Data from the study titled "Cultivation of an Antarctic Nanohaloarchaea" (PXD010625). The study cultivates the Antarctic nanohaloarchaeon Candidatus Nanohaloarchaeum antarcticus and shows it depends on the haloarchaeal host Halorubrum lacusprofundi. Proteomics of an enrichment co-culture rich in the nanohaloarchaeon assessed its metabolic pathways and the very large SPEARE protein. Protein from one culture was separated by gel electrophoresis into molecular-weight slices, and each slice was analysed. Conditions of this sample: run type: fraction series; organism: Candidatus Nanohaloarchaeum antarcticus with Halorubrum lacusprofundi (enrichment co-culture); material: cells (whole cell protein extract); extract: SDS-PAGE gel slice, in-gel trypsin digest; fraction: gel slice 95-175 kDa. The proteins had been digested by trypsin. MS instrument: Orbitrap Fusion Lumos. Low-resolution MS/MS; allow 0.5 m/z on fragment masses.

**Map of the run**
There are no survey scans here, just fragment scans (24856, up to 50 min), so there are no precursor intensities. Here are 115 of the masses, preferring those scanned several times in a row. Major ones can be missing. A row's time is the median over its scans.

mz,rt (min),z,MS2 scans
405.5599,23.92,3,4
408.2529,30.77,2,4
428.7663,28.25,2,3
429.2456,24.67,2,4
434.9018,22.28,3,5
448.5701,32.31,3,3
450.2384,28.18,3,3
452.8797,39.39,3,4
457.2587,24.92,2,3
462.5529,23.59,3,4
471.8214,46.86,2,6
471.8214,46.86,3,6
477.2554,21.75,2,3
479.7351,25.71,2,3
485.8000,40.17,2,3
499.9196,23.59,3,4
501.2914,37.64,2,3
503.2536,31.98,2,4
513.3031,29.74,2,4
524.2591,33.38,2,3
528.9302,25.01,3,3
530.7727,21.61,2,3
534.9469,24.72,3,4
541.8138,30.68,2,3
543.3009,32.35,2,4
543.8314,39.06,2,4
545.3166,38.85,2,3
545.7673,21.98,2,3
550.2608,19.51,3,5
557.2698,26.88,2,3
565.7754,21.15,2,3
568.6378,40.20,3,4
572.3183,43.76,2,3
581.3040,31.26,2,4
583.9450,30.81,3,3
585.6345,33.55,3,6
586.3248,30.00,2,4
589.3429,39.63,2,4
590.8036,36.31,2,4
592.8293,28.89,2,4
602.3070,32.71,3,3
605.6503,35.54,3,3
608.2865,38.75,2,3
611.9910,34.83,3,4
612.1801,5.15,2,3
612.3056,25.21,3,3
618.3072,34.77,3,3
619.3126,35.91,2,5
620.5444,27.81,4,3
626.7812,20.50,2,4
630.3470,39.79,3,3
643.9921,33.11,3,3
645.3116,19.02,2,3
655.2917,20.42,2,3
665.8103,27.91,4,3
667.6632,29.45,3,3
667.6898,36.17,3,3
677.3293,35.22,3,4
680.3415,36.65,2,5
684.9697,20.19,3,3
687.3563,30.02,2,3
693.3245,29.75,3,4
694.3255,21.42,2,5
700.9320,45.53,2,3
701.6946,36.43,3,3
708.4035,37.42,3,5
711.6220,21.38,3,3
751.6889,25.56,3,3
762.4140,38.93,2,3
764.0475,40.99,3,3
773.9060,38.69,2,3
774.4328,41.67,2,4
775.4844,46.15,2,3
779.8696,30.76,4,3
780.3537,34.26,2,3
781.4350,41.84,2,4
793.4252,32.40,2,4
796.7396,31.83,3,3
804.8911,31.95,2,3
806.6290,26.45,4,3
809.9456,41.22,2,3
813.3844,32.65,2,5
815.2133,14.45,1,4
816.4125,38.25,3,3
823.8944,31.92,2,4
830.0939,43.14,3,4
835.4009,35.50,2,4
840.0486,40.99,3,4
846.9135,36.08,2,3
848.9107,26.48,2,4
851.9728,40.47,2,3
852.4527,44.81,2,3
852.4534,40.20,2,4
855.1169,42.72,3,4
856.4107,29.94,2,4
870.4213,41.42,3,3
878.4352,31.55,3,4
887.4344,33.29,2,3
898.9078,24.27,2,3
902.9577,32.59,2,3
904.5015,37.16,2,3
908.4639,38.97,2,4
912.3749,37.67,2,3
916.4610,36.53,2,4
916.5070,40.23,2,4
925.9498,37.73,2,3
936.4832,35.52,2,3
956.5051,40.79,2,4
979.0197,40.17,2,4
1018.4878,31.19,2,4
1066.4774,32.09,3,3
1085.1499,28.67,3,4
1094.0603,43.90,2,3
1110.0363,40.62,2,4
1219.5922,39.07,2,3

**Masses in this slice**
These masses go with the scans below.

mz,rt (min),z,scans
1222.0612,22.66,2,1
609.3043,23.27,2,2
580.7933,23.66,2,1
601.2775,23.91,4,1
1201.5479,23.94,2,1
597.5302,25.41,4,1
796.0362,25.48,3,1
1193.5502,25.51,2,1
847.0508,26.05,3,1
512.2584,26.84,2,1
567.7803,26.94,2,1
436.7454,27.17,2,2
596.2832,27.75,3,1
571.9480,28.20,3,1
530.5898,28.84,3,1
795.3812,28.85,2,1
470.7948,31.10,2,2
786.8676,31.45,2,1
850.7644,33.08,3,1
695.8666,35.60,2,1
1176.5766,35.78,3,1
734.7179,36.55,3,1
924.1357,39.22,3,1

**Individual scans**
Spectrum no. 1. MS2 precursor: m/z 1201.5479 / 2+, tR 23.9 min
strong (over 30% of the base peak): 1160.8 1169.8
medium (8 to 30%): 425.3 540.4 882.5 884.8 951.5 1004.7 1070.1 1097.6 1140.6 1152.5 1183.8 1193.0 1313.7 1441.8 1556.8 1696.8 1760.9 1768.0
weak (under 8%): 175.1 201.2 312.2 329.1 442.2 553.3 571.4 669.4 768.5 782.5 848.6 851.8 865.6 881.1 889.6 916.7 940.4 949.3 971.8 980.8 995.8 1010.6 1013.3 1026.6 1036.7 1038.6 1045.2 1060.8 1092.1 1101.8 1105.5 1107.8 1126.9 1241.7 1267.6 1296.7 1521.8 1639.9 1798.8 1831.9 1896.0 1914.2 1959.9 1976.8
Fragment annotation: 175.1 (y1), 201.2 (b2), 312.2 (y2), 425.3 (y3 or b4-NH3), 442.2 (b4), 540.4 (y4), 553.3 (b5-H2O), 571.4 (b5), 669.4 (y5), 768.5 (y6), 865.6 (y7-NH3), 881.1 (y15++), 882.5 (y7), 916.7 (y16++), 1010.6 (y8), 1045.2 (y18++), 1097.6 (y9), 1101.8 (y19++), 1296.7 (y11-NH3), 1313.7 (y11), 1441.8 (y12), 1556.8 (y13), 1760.9 (y15), 1831.9 (y16), 1959.9 (b18-H2O)
Interpretation: EALQEAGM(ox)DKDTSQNVEDIHR - 0.99

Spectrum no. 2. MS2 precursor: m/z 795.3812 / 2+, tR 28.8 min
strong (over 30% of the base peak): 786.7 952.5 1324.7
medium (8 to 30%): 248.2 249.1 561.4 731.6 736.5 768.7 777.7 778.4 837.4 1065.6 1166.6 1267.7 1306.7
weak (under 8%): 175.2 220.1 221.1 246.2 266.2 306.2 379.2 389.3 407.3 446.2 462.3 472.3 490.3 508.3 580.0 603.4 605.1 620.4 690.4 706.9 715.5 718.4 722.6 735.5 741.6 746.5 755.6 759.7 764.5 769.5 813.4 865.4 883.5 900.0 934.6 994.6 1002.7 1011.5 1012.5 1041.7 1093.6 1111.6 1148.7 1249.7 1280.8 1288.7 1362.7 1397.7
Fragment annotation: 175.2 (y1), 246.2 (y2), 248.2 (b2-H2O), 249.1 (b2-NH3), 266.2 (b2), 306.2 (b3-NH3), 407.3 (b4-NH3), 462.3 (y4), 508.3 (b5-NH3), 561.4 (y5), 620.4 (b6-H2O), 690.4 (y6), 731.6 (y13++), 735.5 (b7-H2O), 736.5 (b7-NH3), 786.7 (precursor-H2O++), 837.4 (y7), 883.5 (b8-NH3), 934.6 (y8-H2O), 952.5 (y8), 1011.5 (b9-H2O), 1012.5 (b9-NH3), 1065.6 (y9), 1111.6 (b10-NH3), 1148.7 (y10-H2O), 1166.6 (y10), 1249.7 (y11-H2O), 1267.7 (y11), 1306.7 (y12-H2O), 1324.7 (y12), 1397.7 (b13-H2O)
Interpretation: QHGTTLDFEVSEAR - 0.99

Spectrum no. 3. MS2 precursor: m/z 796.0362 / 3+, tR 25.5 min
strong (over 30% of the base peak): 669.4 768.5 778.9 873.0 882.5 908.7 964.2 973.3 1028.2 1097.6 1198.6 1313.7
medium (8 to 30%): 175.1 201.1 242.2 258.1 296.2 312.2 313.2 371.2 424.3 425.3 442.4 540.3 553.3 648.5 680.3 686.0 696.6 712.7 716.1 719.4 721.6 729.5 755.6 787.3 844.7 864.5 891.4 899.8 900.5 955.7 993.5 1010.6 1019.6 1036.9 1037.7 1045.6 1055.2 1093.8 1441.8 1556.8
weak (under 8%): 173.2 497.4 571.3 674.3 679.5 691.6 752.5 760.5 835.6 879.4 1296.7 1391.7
Against scan 1, the neutral mass is about 15.99 Da lighter. Shared peaks include scan 1's y5, y6, y7, y8, y9, y11, y12 and y13. Moved by the same mass, divided by the ion's charge: scan 1's y15++ to 873.0, y16++ to 908.7, y18++ to 1036.9, y19++ to 1093.8.
Fragment annotation: 173.2 (a2), 175.1 (y1), 201.1 (b2), 296.2 (b3-H2O), 312.2 (y2), 424.3 (b4-H2O), 425.3 (y3), 442.4 (b4), 540.3 (y4), 553.3 (b5-H2O), 571.3 (b5), 648.5 (y11-H2O++), 669.4 (y5), 691.6 (y18+++), 721.6 (y12++), 729.5 (y19+++), 768.5 (y6), 778.9 (y13++), 835.6 (y14-H2O++), 844.7 (y14++), 873.0 (y15++), 882.5 (y7), 908.7 (y16++), 964.2 (y17-H2O++), 973.3 (y17++), 993.5 (y8-NH3), 1010.6 (y8), 1028.2 (y18-H2O++), 1036.9 (y18++), 1093.8 (y19++), 1097.6 (y9), 1198.6 (y10), 1296.7 (y11-NH3), 1313.7 (y11), 1441.8 (y12), 1556.8 (y13)
Interpretation: EALQEAGMDKDTSQNVEDIHR - 0.99

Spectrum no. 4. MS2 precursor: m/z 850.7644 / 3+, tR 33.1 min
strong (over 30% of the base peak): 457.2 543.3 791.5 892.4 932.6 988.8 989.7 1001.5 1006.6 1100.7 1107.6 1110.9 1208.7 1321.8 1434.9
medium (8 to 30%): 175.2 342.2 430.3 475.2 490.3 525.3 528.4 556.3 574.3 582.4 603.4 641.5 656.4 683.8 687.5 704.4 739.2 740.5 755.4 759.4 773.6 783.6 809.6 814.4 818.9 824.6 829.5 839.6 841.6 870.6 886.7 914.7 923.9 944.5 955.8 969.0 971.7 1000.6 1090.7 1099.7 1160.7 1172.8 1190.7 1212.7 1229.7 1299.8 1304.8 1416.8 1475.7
Fragment annotation: no assignments
Interpretation: no peptide assigned

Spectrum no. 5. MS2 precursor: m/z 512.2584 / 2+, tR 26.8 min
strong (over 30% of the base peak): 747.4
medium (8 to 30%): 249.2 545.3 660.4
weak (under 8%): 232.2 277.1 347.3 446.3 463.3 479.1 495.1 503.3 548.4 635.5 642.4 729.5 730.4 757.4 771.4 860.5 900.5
Fragment annotation: 232.2 (y2), 249.2 (a2), 277.1 (b2), 347.3 (y3), 446.3 (y4), 545.3 (y5), 642.4 (y6-H2O), 660.4 (y6), 747.4 (y7), 860.5 (y8)
Interpretation: YISDVVDGR - 0.99

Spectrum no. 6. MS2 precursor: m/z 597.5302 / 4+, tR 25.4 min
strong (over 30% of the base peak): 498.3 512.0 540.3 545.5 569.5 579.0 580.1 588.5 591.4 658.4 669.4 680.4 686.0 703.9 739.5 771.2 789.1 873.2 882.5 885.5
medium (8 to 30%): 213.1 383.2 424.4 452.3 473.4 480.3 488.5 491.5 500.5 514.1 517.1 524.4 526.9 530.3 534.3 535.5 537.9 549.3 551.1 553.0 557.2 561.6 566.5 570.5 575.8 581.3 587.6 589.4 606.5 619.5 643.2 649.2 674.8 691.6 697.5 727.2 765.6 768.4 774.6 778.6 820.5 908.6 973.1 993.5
Fragment annotation: 540.3 (y4), 549.3 (y9++), 669.4 (y5), 768.4 (y6), 873.2 (y15++), 882.5 (y7), 908.6 (y16++), 993.5 (y8-NH3)
Interpretation: EALQEAGMDKDTSQNVEDIHR with an M+1 precursor - 0.99

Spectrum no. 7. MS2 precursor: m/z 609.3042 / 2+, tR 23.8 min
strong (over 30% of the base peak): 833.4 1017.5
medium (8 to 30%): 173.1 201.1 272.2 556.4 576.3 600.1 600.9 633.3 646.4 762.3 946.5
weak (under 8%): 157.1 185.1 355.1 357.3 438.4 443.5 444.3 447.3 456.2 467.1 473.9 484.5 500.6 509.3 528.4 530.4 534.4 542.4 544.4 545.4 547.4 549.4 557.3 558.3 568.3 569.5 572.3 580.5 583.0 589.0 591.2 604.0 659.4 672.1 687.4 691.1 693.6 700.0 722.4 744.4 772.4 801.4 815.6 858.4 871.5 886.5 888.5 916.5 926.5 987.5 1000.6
Fragment annotation: 173.1 (a2), 201.1 (b2), 272.2 (b3), 357.3 (a4), 438.4 (b5-H2O), 447.3 (y3), 509.3 (y9++), 576.3 (y4), 600.1 (precursor-H2O++), 633.3 (y5), 744.4 (y6-H2O), 762.3 (y6), 833.4 (y7), 946.5 (y8), 1000.6 (y9-NH3), 1017.5 (y9)
Interpretation: TVALAEGENE(cam)K - 0.70

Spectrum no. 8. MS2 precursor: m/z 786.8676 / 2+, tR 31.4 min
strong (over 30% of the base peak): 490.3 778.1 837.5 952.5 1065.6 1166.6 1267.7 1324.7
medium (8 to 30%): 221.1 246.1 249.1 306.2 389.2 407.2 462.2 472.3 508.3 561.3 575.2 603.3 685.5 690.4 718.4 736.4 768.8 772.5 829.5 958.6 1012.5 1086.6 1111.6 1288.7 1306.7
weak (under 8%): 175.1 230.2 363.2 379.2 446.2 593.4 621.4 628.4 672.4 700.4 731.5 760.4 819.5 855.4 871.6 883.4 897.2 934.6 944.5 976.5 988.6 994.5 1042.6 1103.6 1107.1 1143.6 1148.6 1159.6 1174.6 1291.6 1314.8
Against scan 2, this peptide measures about 17.03 Da lighter. The peaks in common include scan 2's y6, y7, y8, y9, y10, y11, y12 and y13++. Shifted by that mass: scan 2's b2 to 249.1.
Fragment annotation: 175.1 (y1), 221.1 (a2), 246.1 (y2), 249.1 (b2), 306.2 (b3), 379.2 (a4), 389.2 (b4-H2O), 407.2 (b4), 462.2 (y4), 490.3 (b5-H2O), 508.3 (b5), 561.3 (y5), 593.4 (a6), 603.3 (b6-H2O), 621.4 (b6), 672.4 (y6-H2O), 690.4 (y6), 718.4 (b7-H2O), 731.5 (y13++), 736.4 (b7), 778.1 (precursor-H2O++), 819.5 (y7-H2O), 837.5 (y7), 855.4 (a8), 883.4 (b8), 934.6 (y8-H2O), 952.5 (y8), 994.5 (b9-H2O), 1012.5 (b9), 1065.6 (y9), 1111.6 (b10), 1148.6 (y10-H2O), 1166.6 (y10), 1267.7 (y11), 1306.7 (y12-H2O), 1324.7 (y12)
Interpretation: (pyro)-QHGTTLDFEVSEAR - 0.99

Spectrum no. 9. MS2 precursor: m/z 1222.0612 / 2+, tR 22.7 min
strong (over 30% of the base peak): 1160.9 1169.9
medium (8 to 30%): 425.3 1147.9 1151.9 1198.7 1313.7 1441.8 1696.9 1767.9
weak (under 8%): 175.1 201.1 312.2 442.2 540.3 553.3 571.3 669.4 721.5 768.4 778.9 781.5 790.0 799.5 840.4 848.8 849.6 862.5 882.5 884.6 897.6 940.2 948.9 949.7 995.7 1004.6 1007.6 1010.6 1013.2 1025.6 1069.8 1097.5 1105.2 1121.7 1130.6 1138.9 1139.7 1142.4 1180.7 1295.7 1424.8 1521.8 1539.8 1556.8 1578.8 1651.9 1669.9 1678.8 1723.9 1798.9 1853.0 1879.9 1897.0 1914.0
Fragment annotation: no assignments
Interpretation: unassigned

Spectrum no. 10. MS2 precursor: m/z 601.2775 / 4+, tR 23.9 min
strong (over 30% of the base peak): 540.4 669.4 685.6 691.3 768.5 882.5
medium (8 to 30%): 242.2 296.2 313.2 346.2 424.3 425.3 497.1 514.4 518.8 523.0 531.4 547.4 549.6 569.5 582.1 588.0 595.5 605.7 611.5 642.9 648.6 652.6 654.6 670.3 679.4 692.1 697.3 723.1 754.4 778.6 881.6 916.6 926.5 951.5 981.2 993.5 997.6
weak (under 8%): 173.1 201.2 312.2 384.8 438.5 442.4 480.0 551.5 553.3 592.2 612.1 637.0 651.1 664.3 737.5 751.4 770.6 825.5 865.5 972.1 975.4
The same neutral mass as scan 1, in a different charge state and at about the same time. Shared peaks include that scan's b2, b4, y2, y4, y5, y6, y7 and y16++.
Fragment annotation: 173.1 (a2), 201.2 (b2), 296.2 (b3-H2O), 312.2 (y2), 384.8 (y6++), 425.3 (y3), 442.4 (b4), 540.4 (y4), 549.6 (y9++), 553.3 (b5-H2O), 611.5 (y16+++), 654.6 (y17+++), 669.4 (y5), 670.3 (y5 isotope), 751.4 (y6-NH3), 768.5 (y6), 865.5 (y7-NH3), 882.5 (y7), 916.6 (y16++), 972.1 (y17-H2O++), 981.2 (y17++), 993.5 (y8-NH3)
Interpretation: EALQEAGM(ox)DKDTSQNVEDIHR - 0.99

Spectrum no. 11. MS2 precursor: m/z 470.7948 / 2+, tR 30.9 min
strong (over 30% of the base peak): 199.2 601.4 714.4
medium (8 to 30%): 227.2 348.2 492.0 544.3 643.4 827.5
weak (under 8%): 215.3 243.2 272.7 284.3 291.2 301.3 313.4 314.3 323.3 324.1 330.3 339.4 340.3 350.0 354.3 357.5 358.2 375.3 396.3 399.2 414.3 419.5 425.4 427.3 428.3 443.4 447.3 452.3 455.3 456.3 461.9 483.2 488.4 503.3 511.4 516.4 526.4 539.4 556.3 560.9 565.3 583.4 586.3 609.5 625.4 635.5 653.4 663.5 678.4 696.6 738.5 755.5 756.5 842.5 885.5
Fragment annotation: 199.2 (a2), 227.2 (b2), 272.7 (y6++), 291.2 (y3), 340.3 (b3), 348.2 (y4), 447.3 (y5), 544.3 (y6), 583.4 (y7-H2O), 601.4 (y7), 714.4 (y8), 827.5 (y9)
Interpretation: LLLGPVGSGK - 0.99

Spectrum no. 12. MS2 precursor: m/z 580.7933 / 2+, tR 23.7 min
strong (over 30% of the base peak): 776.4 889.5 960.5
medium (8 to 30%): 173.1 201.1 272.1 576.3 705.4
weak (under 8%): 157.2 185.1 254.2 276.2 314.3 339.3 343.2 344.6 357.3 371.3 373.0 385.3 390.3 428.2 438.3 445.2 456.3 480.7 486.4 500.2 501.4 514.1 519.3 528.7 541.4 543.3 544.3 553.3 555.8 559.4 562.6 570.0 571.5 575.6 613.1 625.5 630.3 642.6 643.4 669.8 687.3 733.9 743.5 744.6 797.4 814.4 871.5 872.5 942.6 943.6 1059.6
Fragment annotation: 173.1 (a2), 201.1 (b2), 272.1 (b3), 385.3 (b4), 390.3 (y3), 576.3 (y5), 687.3 (y6-H2O), 705.4 (y6), 776.4 (y7), 872.5 (y8-NH3), 889.5 (y8), 960.5 (y9)
Interpretation: TVALAEGENEK - 0.99

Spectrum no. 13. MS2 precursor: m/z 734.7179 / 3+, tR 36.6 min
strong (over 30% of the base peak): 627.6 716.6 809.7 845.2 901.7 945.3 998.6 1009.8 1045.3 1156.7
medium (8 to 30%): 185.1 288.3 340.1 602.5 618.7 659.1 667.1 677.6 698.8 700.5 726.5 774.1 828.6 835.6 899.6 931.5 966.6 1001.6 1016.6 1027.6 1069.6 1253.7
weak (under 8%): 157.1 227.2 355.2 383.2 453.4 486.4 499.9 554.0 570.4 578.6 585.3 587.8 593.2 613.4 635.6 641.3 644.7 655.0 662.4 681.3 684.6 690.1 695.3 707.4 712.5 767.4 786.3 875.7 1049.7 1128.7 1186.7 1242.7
Fragment annotation: 185.1 (b2), 383.2 (b4-H2O), 578.6 (b11++), 602.5 (y10++), 667.1 (y11++), 700.5 (b13++), 707.4 (y12-H2O++), 716.6 (y12++), 774.1 (y13++), 786.3 (y7-NH3), 809.7 (y14++), 845.2 (y15++), 901.7 (y16++), 945.3 (y17++), 1009.8 (y18++), 1045.3 (y19++), 1186.7 (y10-NH3)
Interpretation: LAESLAADVERFPTVVEEAR - 0.99

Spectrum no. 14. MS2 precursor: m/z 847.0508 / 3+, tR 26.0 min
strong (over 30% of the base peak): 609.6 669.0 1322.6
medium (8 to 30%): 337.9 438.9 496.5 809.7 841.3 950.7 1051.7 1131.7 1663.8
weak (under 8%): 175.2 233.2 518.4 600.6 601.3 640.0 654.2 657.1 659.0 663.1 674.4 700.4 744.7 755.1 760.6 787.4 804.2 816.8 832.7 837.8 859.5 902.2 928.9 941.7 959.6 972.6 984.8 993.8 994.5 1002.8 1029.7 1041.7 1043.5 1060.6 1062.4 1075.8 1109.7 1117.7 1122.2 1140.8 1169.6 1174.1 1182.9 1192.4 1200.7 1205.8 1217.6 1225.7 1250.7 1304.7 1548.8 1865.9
Fragment annotation: 175.2 (y1), 233.2 (a2), 337.9 (y5++), 438.9 (y7++), 496.5 (y8++), 609.6 (y10++), 669.0 (y17+++), 674.4 (y5), 760.6 (y19+++), 809.7 (y13++ or y20+++), 832.7 (b14++), 841.3 (precursor-H2O+++), 859.5 (y7-NH3), 1051.7 (b9 or y18-NH3++), 1174.1 (b20-H2O++), 1217.6 (y10), 1304.7 (b11-H2O), 1322.6 (b11), 1548.8 (b13), 1663.8 (b14), 1865.9 (b16)
Interpretation: LFC(cam)DSPTTERDPEDSDREITR - 0.99

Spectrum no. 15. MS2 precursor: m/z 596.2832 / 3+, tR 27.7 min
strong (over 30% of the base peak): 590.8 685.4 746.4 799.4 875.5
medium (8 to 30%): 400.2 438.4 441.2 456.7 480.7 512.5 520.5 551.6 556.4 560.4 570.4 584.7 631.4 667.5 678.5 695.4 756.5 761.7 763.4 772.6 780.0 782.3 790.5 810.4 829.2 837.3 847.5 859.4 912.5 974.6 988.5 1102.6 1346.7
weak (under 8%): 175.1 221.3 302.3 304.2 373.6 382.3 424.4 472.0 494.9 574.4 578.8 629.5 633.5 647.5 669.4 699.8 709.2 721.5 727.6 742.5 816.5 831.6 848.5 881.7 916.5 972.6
Fragment annotation: 175.1 (y1), 221.3 (y3++), 304.2 (y2), 400.2 (y6++), 438.4 (b7++), 441.2 (y3), 456.7 (y7++), 494.9 (b8++), 512.5 (y8-H2O++), 520.5 (y12+++), 556.4 (y4), 578.8 (y9++), 631.4 (b5), 685.4 (y5), 742.5 (b12++), 746.4 (b6), 780.0 (y12++), 782.3 (y6-NH3), 799.4 (y6), 837.3 (y13++), 875.5 (b7), 912.5 (y7), 988.5 (b8), 1102.6 (b9), 1346.7 (b11)
Interpretation: LDRFVDELNEDHER - 0.99

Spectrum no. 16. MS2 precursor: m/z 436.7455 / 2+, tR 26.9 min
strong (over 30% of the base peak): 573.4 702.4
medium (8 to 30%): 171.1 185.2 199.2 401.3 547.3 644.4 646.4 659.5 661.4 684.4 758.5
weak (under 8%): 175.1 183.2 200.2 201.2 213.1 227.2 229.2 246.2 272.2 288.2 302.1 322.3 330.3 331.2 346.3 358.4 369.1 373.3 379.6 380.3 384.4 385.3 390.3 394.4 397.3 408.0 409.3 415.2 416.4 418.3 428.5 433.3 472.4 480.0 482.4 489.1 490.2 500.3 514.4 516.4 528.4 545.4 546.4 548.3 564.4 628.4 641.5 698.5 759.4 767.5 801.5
Fragment annotation: 171.1 (b2), 175.1 (y1), 288.2 (y2), 384.4 (y3-NH3), 401.3 (y3), 684.4 (y6-H2O), 702.4 (y6), 801.5 (y7)
Interpretation: AVDDALLR - 0.55 or EVQDLIR - 0.25 or EDQVILR - 0.15
Different peptides fit this precursor.

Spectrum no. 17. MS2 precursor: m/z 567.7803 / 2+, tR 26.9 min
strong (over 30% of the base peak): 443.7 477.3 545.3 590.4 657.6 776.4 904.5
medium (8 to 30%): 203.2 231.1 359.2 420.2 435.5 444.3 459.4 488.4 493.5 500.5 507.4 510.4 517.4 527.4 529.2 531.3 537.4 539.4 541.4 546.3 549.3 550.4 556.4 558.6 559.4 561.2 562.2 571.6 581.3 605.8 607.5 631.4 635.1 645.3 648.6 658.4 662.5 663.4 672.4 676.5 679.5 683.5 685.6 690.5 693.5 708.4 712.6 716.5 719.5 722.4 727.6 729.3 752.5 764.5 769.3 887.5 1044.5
Fragment annotation: 203.2 (a2), 231.1 (b2), 359.2 (b3), 420.2 (y4), 477.3 (y5), 517.4 (y9++ or a4), 545.3 (b4), 546.3 (b4 isotope), 590.4 (y6), 776.4 (y7), 887.5 (y8-NH3), 904.5 (y8)
Interpretation: TEQWIGTSGR - 0.99

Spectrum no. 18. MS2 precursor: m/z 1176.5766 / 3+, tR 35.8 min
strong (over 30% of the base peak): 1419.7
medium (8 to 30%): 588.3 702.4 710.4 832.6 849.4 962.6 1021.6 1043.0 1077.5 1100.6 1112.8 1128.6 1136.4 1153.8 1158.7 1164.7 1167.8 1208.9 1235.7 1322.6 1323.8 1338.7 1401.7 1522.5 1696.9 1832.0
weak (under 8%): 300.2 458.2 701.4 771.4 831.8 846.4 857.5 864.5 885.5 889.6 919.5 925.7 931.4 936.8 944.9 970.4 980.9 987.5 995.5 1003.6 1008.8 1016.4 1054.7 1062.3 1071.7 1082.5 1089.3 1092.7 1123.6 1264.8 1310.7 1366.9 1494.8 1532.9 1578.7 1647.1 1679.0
Fragment annotation: 588.3 (y6), 702.4 (y7), 710.4 (y14++), 849.4 (y8), 962.6 (y9), 970.4 (b10), 1054.7 (b11-NH3), 1071.7 (b11), 1077.5 (y10), 1100.6 (a12), 1128.6 (b12), 1164.7 (y11), 1235.7 (y12), 1322.6 (y13), 1338.7 (b14), 1401.7 (y28++ or y14-H2O), 1419.7 (y14), 1532.9 (y15), 1696.9 (b18), 1832.0 (y18)
Interpretation: VSVGALKADETGPIGEGDPSDIPSASDLFNPGTSAR - 0.90

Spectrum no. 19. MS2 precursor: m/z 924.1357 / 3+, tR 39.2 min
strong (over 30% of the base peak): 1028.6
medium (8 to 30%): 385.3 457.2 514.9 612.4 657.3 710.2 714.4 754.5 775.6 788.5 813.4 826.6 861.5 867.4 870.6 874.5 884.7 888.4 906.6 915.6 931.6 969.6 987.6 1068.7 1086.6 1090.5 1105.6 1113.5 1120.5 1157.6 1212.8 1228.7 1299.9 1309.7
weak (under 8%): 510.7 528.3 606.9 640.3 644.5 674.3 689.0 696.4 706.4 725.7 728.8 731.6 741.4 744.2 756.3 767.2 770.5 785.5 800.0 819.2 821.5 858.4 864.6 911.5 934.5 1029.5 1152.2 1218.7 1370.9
Fragment annotation: 385.3 (y3), 514.9 (y9++), 612.4 (y5), 640.3 (b7), 714.4 (b14++), 775.6 (y6), 785.5 (y14-H2O++), 874.5 (y7), 888.4 (b9), 911.5 (b18-H2O++), 931.6 (y8), 969.6 (b10-H2O), 987.6 (b10), 1028.6 (y9), 1029.5 (y9 isotope), 1086.6 (b11), 1157.6 (y10), 1228.7 (y11)
Interpretation: GVTGPIDFTVVPDEDAEPGVYQVPIR - 0.90

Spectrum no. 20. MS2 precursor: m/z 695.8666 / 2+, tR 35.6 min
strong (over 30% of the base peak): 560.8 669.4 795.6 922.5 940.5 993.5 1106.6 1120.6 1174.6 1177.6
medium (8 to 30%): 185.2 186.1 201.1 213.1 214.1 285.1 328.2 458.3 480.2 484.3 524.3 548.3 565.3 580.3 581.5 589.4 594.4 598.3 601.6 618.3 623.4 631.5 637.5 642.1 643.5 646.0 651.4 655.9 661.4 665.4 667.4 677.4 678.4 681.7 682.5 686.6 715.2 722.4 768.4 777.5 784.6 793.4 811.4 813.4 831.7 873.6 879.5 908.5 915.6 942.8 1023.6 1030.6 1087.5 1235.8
Fragment annotation: 186.1 (a2), 214.1 (b2), 285.1 (b3), 580.3 (b6-H2O), 589.4 (y11++), 598.3 (b6), 623.4 (y5), 651.4 (b7-H2O), 669.4 (b7), 722.4 (y6), 768.4 (b8), 793.4 (y7), 915.6 (b9), 922.5 (y8), 993.5 (y9), 1106.6 (y10), 1177.6 (y11)
Interpretation: NVALAEAVFEAEK - 0.85

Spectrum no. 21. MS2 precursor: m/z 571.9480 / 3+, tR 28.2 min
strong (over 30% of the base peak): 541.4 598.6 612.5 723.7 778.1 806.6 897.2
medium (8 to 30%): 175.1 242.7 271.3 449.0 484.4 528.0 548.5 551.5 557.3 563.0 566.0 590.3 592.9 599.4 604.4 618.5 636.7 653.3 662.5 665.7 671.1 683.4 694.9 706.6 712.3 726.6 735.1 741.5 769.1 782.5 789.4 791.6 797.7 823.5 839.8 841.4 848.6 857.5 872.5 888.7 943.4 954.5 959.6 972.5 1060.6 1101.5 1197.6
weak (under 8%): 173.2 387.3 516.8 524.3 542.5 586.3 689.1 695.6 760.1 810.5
Fragment annotation: 175.1 (y1), 242.7 (y4++), 271.3 (y2-NH3 or y5++), 387.3 (y3), 484.4 (y4), 524.3 (y5-NH3), 541.4 (y5), 542.5 (y5 isotope), 551.5 (b10++), 566.0 (precursor-H2O+++), 612.5 (y6), 653.3 (b6), 741.5 (y7), 769.1 (y14-H2O++), 778.1 (y14++), 797.7 (y15-H2O++), 806.6 (y15++), 823.5 (b8-H2O), 841.4 (b8), 872.5 (y8), 959.6 (y9), 972.5 (b9), 1060.6 (y10), 1101.5 (b10), 1197.6 (y11)
Interpretation: TGDEIHTSMEAGPVIR with an M+1 precursor - 0.99

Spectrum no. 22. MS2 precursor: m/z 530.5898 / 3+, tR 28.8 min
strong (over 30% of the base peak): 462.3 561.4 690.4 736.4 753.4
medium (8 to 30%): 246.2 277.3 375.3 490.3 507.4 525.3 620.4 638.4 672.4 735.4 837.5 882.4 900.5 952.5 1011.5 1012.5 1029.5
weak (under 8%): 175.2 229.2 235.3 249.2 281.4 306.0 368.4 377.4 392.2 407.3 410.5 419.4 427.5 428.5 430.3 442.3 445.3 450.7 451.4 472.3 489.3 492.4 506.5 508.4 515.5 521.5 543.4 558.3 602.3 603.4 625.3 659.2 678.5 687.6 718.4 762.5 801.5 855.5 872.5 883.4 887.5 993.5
Same neutral mass as scan 2, in a different charge state and at about the same time. Shared peaks include scan 2's y1, y2, y4, y5, y6, y7 and y8.
Fragment annotation: 175.2 (y1), 246.2 (y2), 249.2 (b2-NH3), 375.3 (y3), 377.4 (b7++), 407.3 (b4-NH3), 419.4 (y7++), 462.3 (y4), 507.4 (b5-H2O), 508.4 (b5-H2O isotope), 515.5 (b9++), 525.3 (b5), 543.4 (y5-H2O), 561.4 (y5), 620.4 (b6-H2O), 638.4 (b6), 672.4 (y6-H2O), 690.4 (y6), 735.4 (b7-H2O), 753.4 (b7), 837.5 (y7), 882.4 (b8-H2O), 900.5 (b8), 952.5 (y8), 1011.5 (b9-H2O), 1012.5 (b9-H2O isotope), 1029.5 (b9)
Interpretation: QHGTTLDFEVSEAR - 0.99

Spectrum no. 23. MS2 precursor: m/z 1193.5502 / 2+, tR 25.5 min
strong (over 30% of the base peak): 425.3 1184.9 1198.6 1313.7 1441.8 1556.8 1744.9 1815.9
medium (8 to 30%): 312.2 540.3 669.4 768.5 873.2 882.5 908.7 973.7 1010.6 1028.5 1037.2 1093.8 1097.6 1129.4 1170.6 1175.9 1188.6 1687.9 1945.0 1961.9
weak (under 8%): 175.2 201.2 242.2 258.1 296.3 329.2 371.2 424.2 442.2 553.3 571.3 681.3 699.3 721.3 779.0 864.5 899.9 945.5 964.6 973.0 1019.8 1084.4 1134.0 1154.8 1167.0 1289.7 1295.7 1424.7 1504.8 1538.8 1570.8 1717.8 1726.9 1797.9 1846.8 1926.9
The same neutral mass as scan 3, at another charge and at about the same time. Recurring here: scan 3's y12, y12++, y13, y13++, y15++, y16++, y18++ and y19++.
Fragment annotation: 175.2 (y1), 201.2 (b2), 296.3 (b3-H2O), 312.2 (y2), 424.2 (b4-H2O), 425.3 (y3), 442.2 (b4), 540.3 (y4), 553.3 (b5-H2O), 571.3 (b5), 669.4 (y5), 681.3 (b7-H2O), 699.3 (b7), 721.3 (y12++), 768.5 (y6), 779.0 (y13++), 864.5 (y7-H2O), 873.2 (y15++), 882.5 (y7), 908.7 (y16++), 945.5 (b9), 1010.6 (y8), 1037.2 (y18++), 1093.8 (y19++), 1097.6 (y9), 1129.4 (y20++), 1170.6 (b11-H2O), 1184.9 (precursor-H2O++), 1188.6 (b11), 1198.6 (y10), 1289.7 (b12), 1295.7 (y11-H2O), 1313.7 (y11), 1424.7 (y12-NH3), 1441.8 (y12), 1504.8 (b14), 1538.8 (y13-H2O), 1556.8 (y13), 1687.9 (y14), 1717.8 (b16), 1726.9 (y15-H2O), 1744.9 (y15), 1797.9 (y16-H2O), 1815.9 (y16), 1846.8 (b17), 1926.9 (y17-H2O), 1945.0 (y17), 1961.9 (b18)
Interpretation: EALQEAGMDKDTSQNVEDIHR - 0.99

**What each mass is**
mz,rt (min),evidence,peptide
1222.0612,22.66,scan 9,unknown
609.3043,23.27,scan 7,TVALAEGENE(cam)K (uncertain)
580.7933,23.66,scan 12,TVALAEGENEK
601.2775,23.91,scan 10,EALQEAGM(ox)DKDTSQNVEDIHR
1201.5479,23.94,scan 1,EALQEAGM(ox)DKDTSQNVEDIHR
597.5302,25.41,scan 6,EALQEAGMDKDTSQNVEDIHR with an M+1 precursor
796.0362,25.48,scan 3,EALQEAGMDKDTSQNVEDIHR
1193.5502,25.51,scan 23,EALQEAGMDKDTSQNVEDIHR
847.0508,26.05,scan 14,LFC(cam)DSPTTERDPEDSDREITR
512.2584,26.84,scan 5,YISDVVDGR
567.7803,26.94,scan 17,TEQWIGTSGR
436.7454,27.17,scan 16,AVDDALLR (uncertain)
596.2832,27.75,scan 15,LDRFVDELNEDHER
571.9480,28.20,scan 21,TGDEIHTSMEAGPVIR with an M+1 precursor
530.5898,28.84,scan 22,QHGTTLDFEVSEAR
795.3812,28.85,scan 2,QHGTTLDFEVSEAR
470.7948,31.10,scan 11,LLLGPVGSGK
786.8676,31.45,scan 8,(pyro)-QHGTTLDFEVSEAR
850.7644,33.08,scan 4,unknown
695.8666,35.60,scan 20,NVALAEAVFEAEK
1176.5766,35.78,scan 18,VSVGALKADETGPIGEGDPSDIPSASDLFNPGTSAR
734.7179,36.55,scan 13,LAESLAADVERFPTVVEEAR
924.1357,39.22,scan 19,GVTGPIDFTVVPDEDAEPGVYQVPIR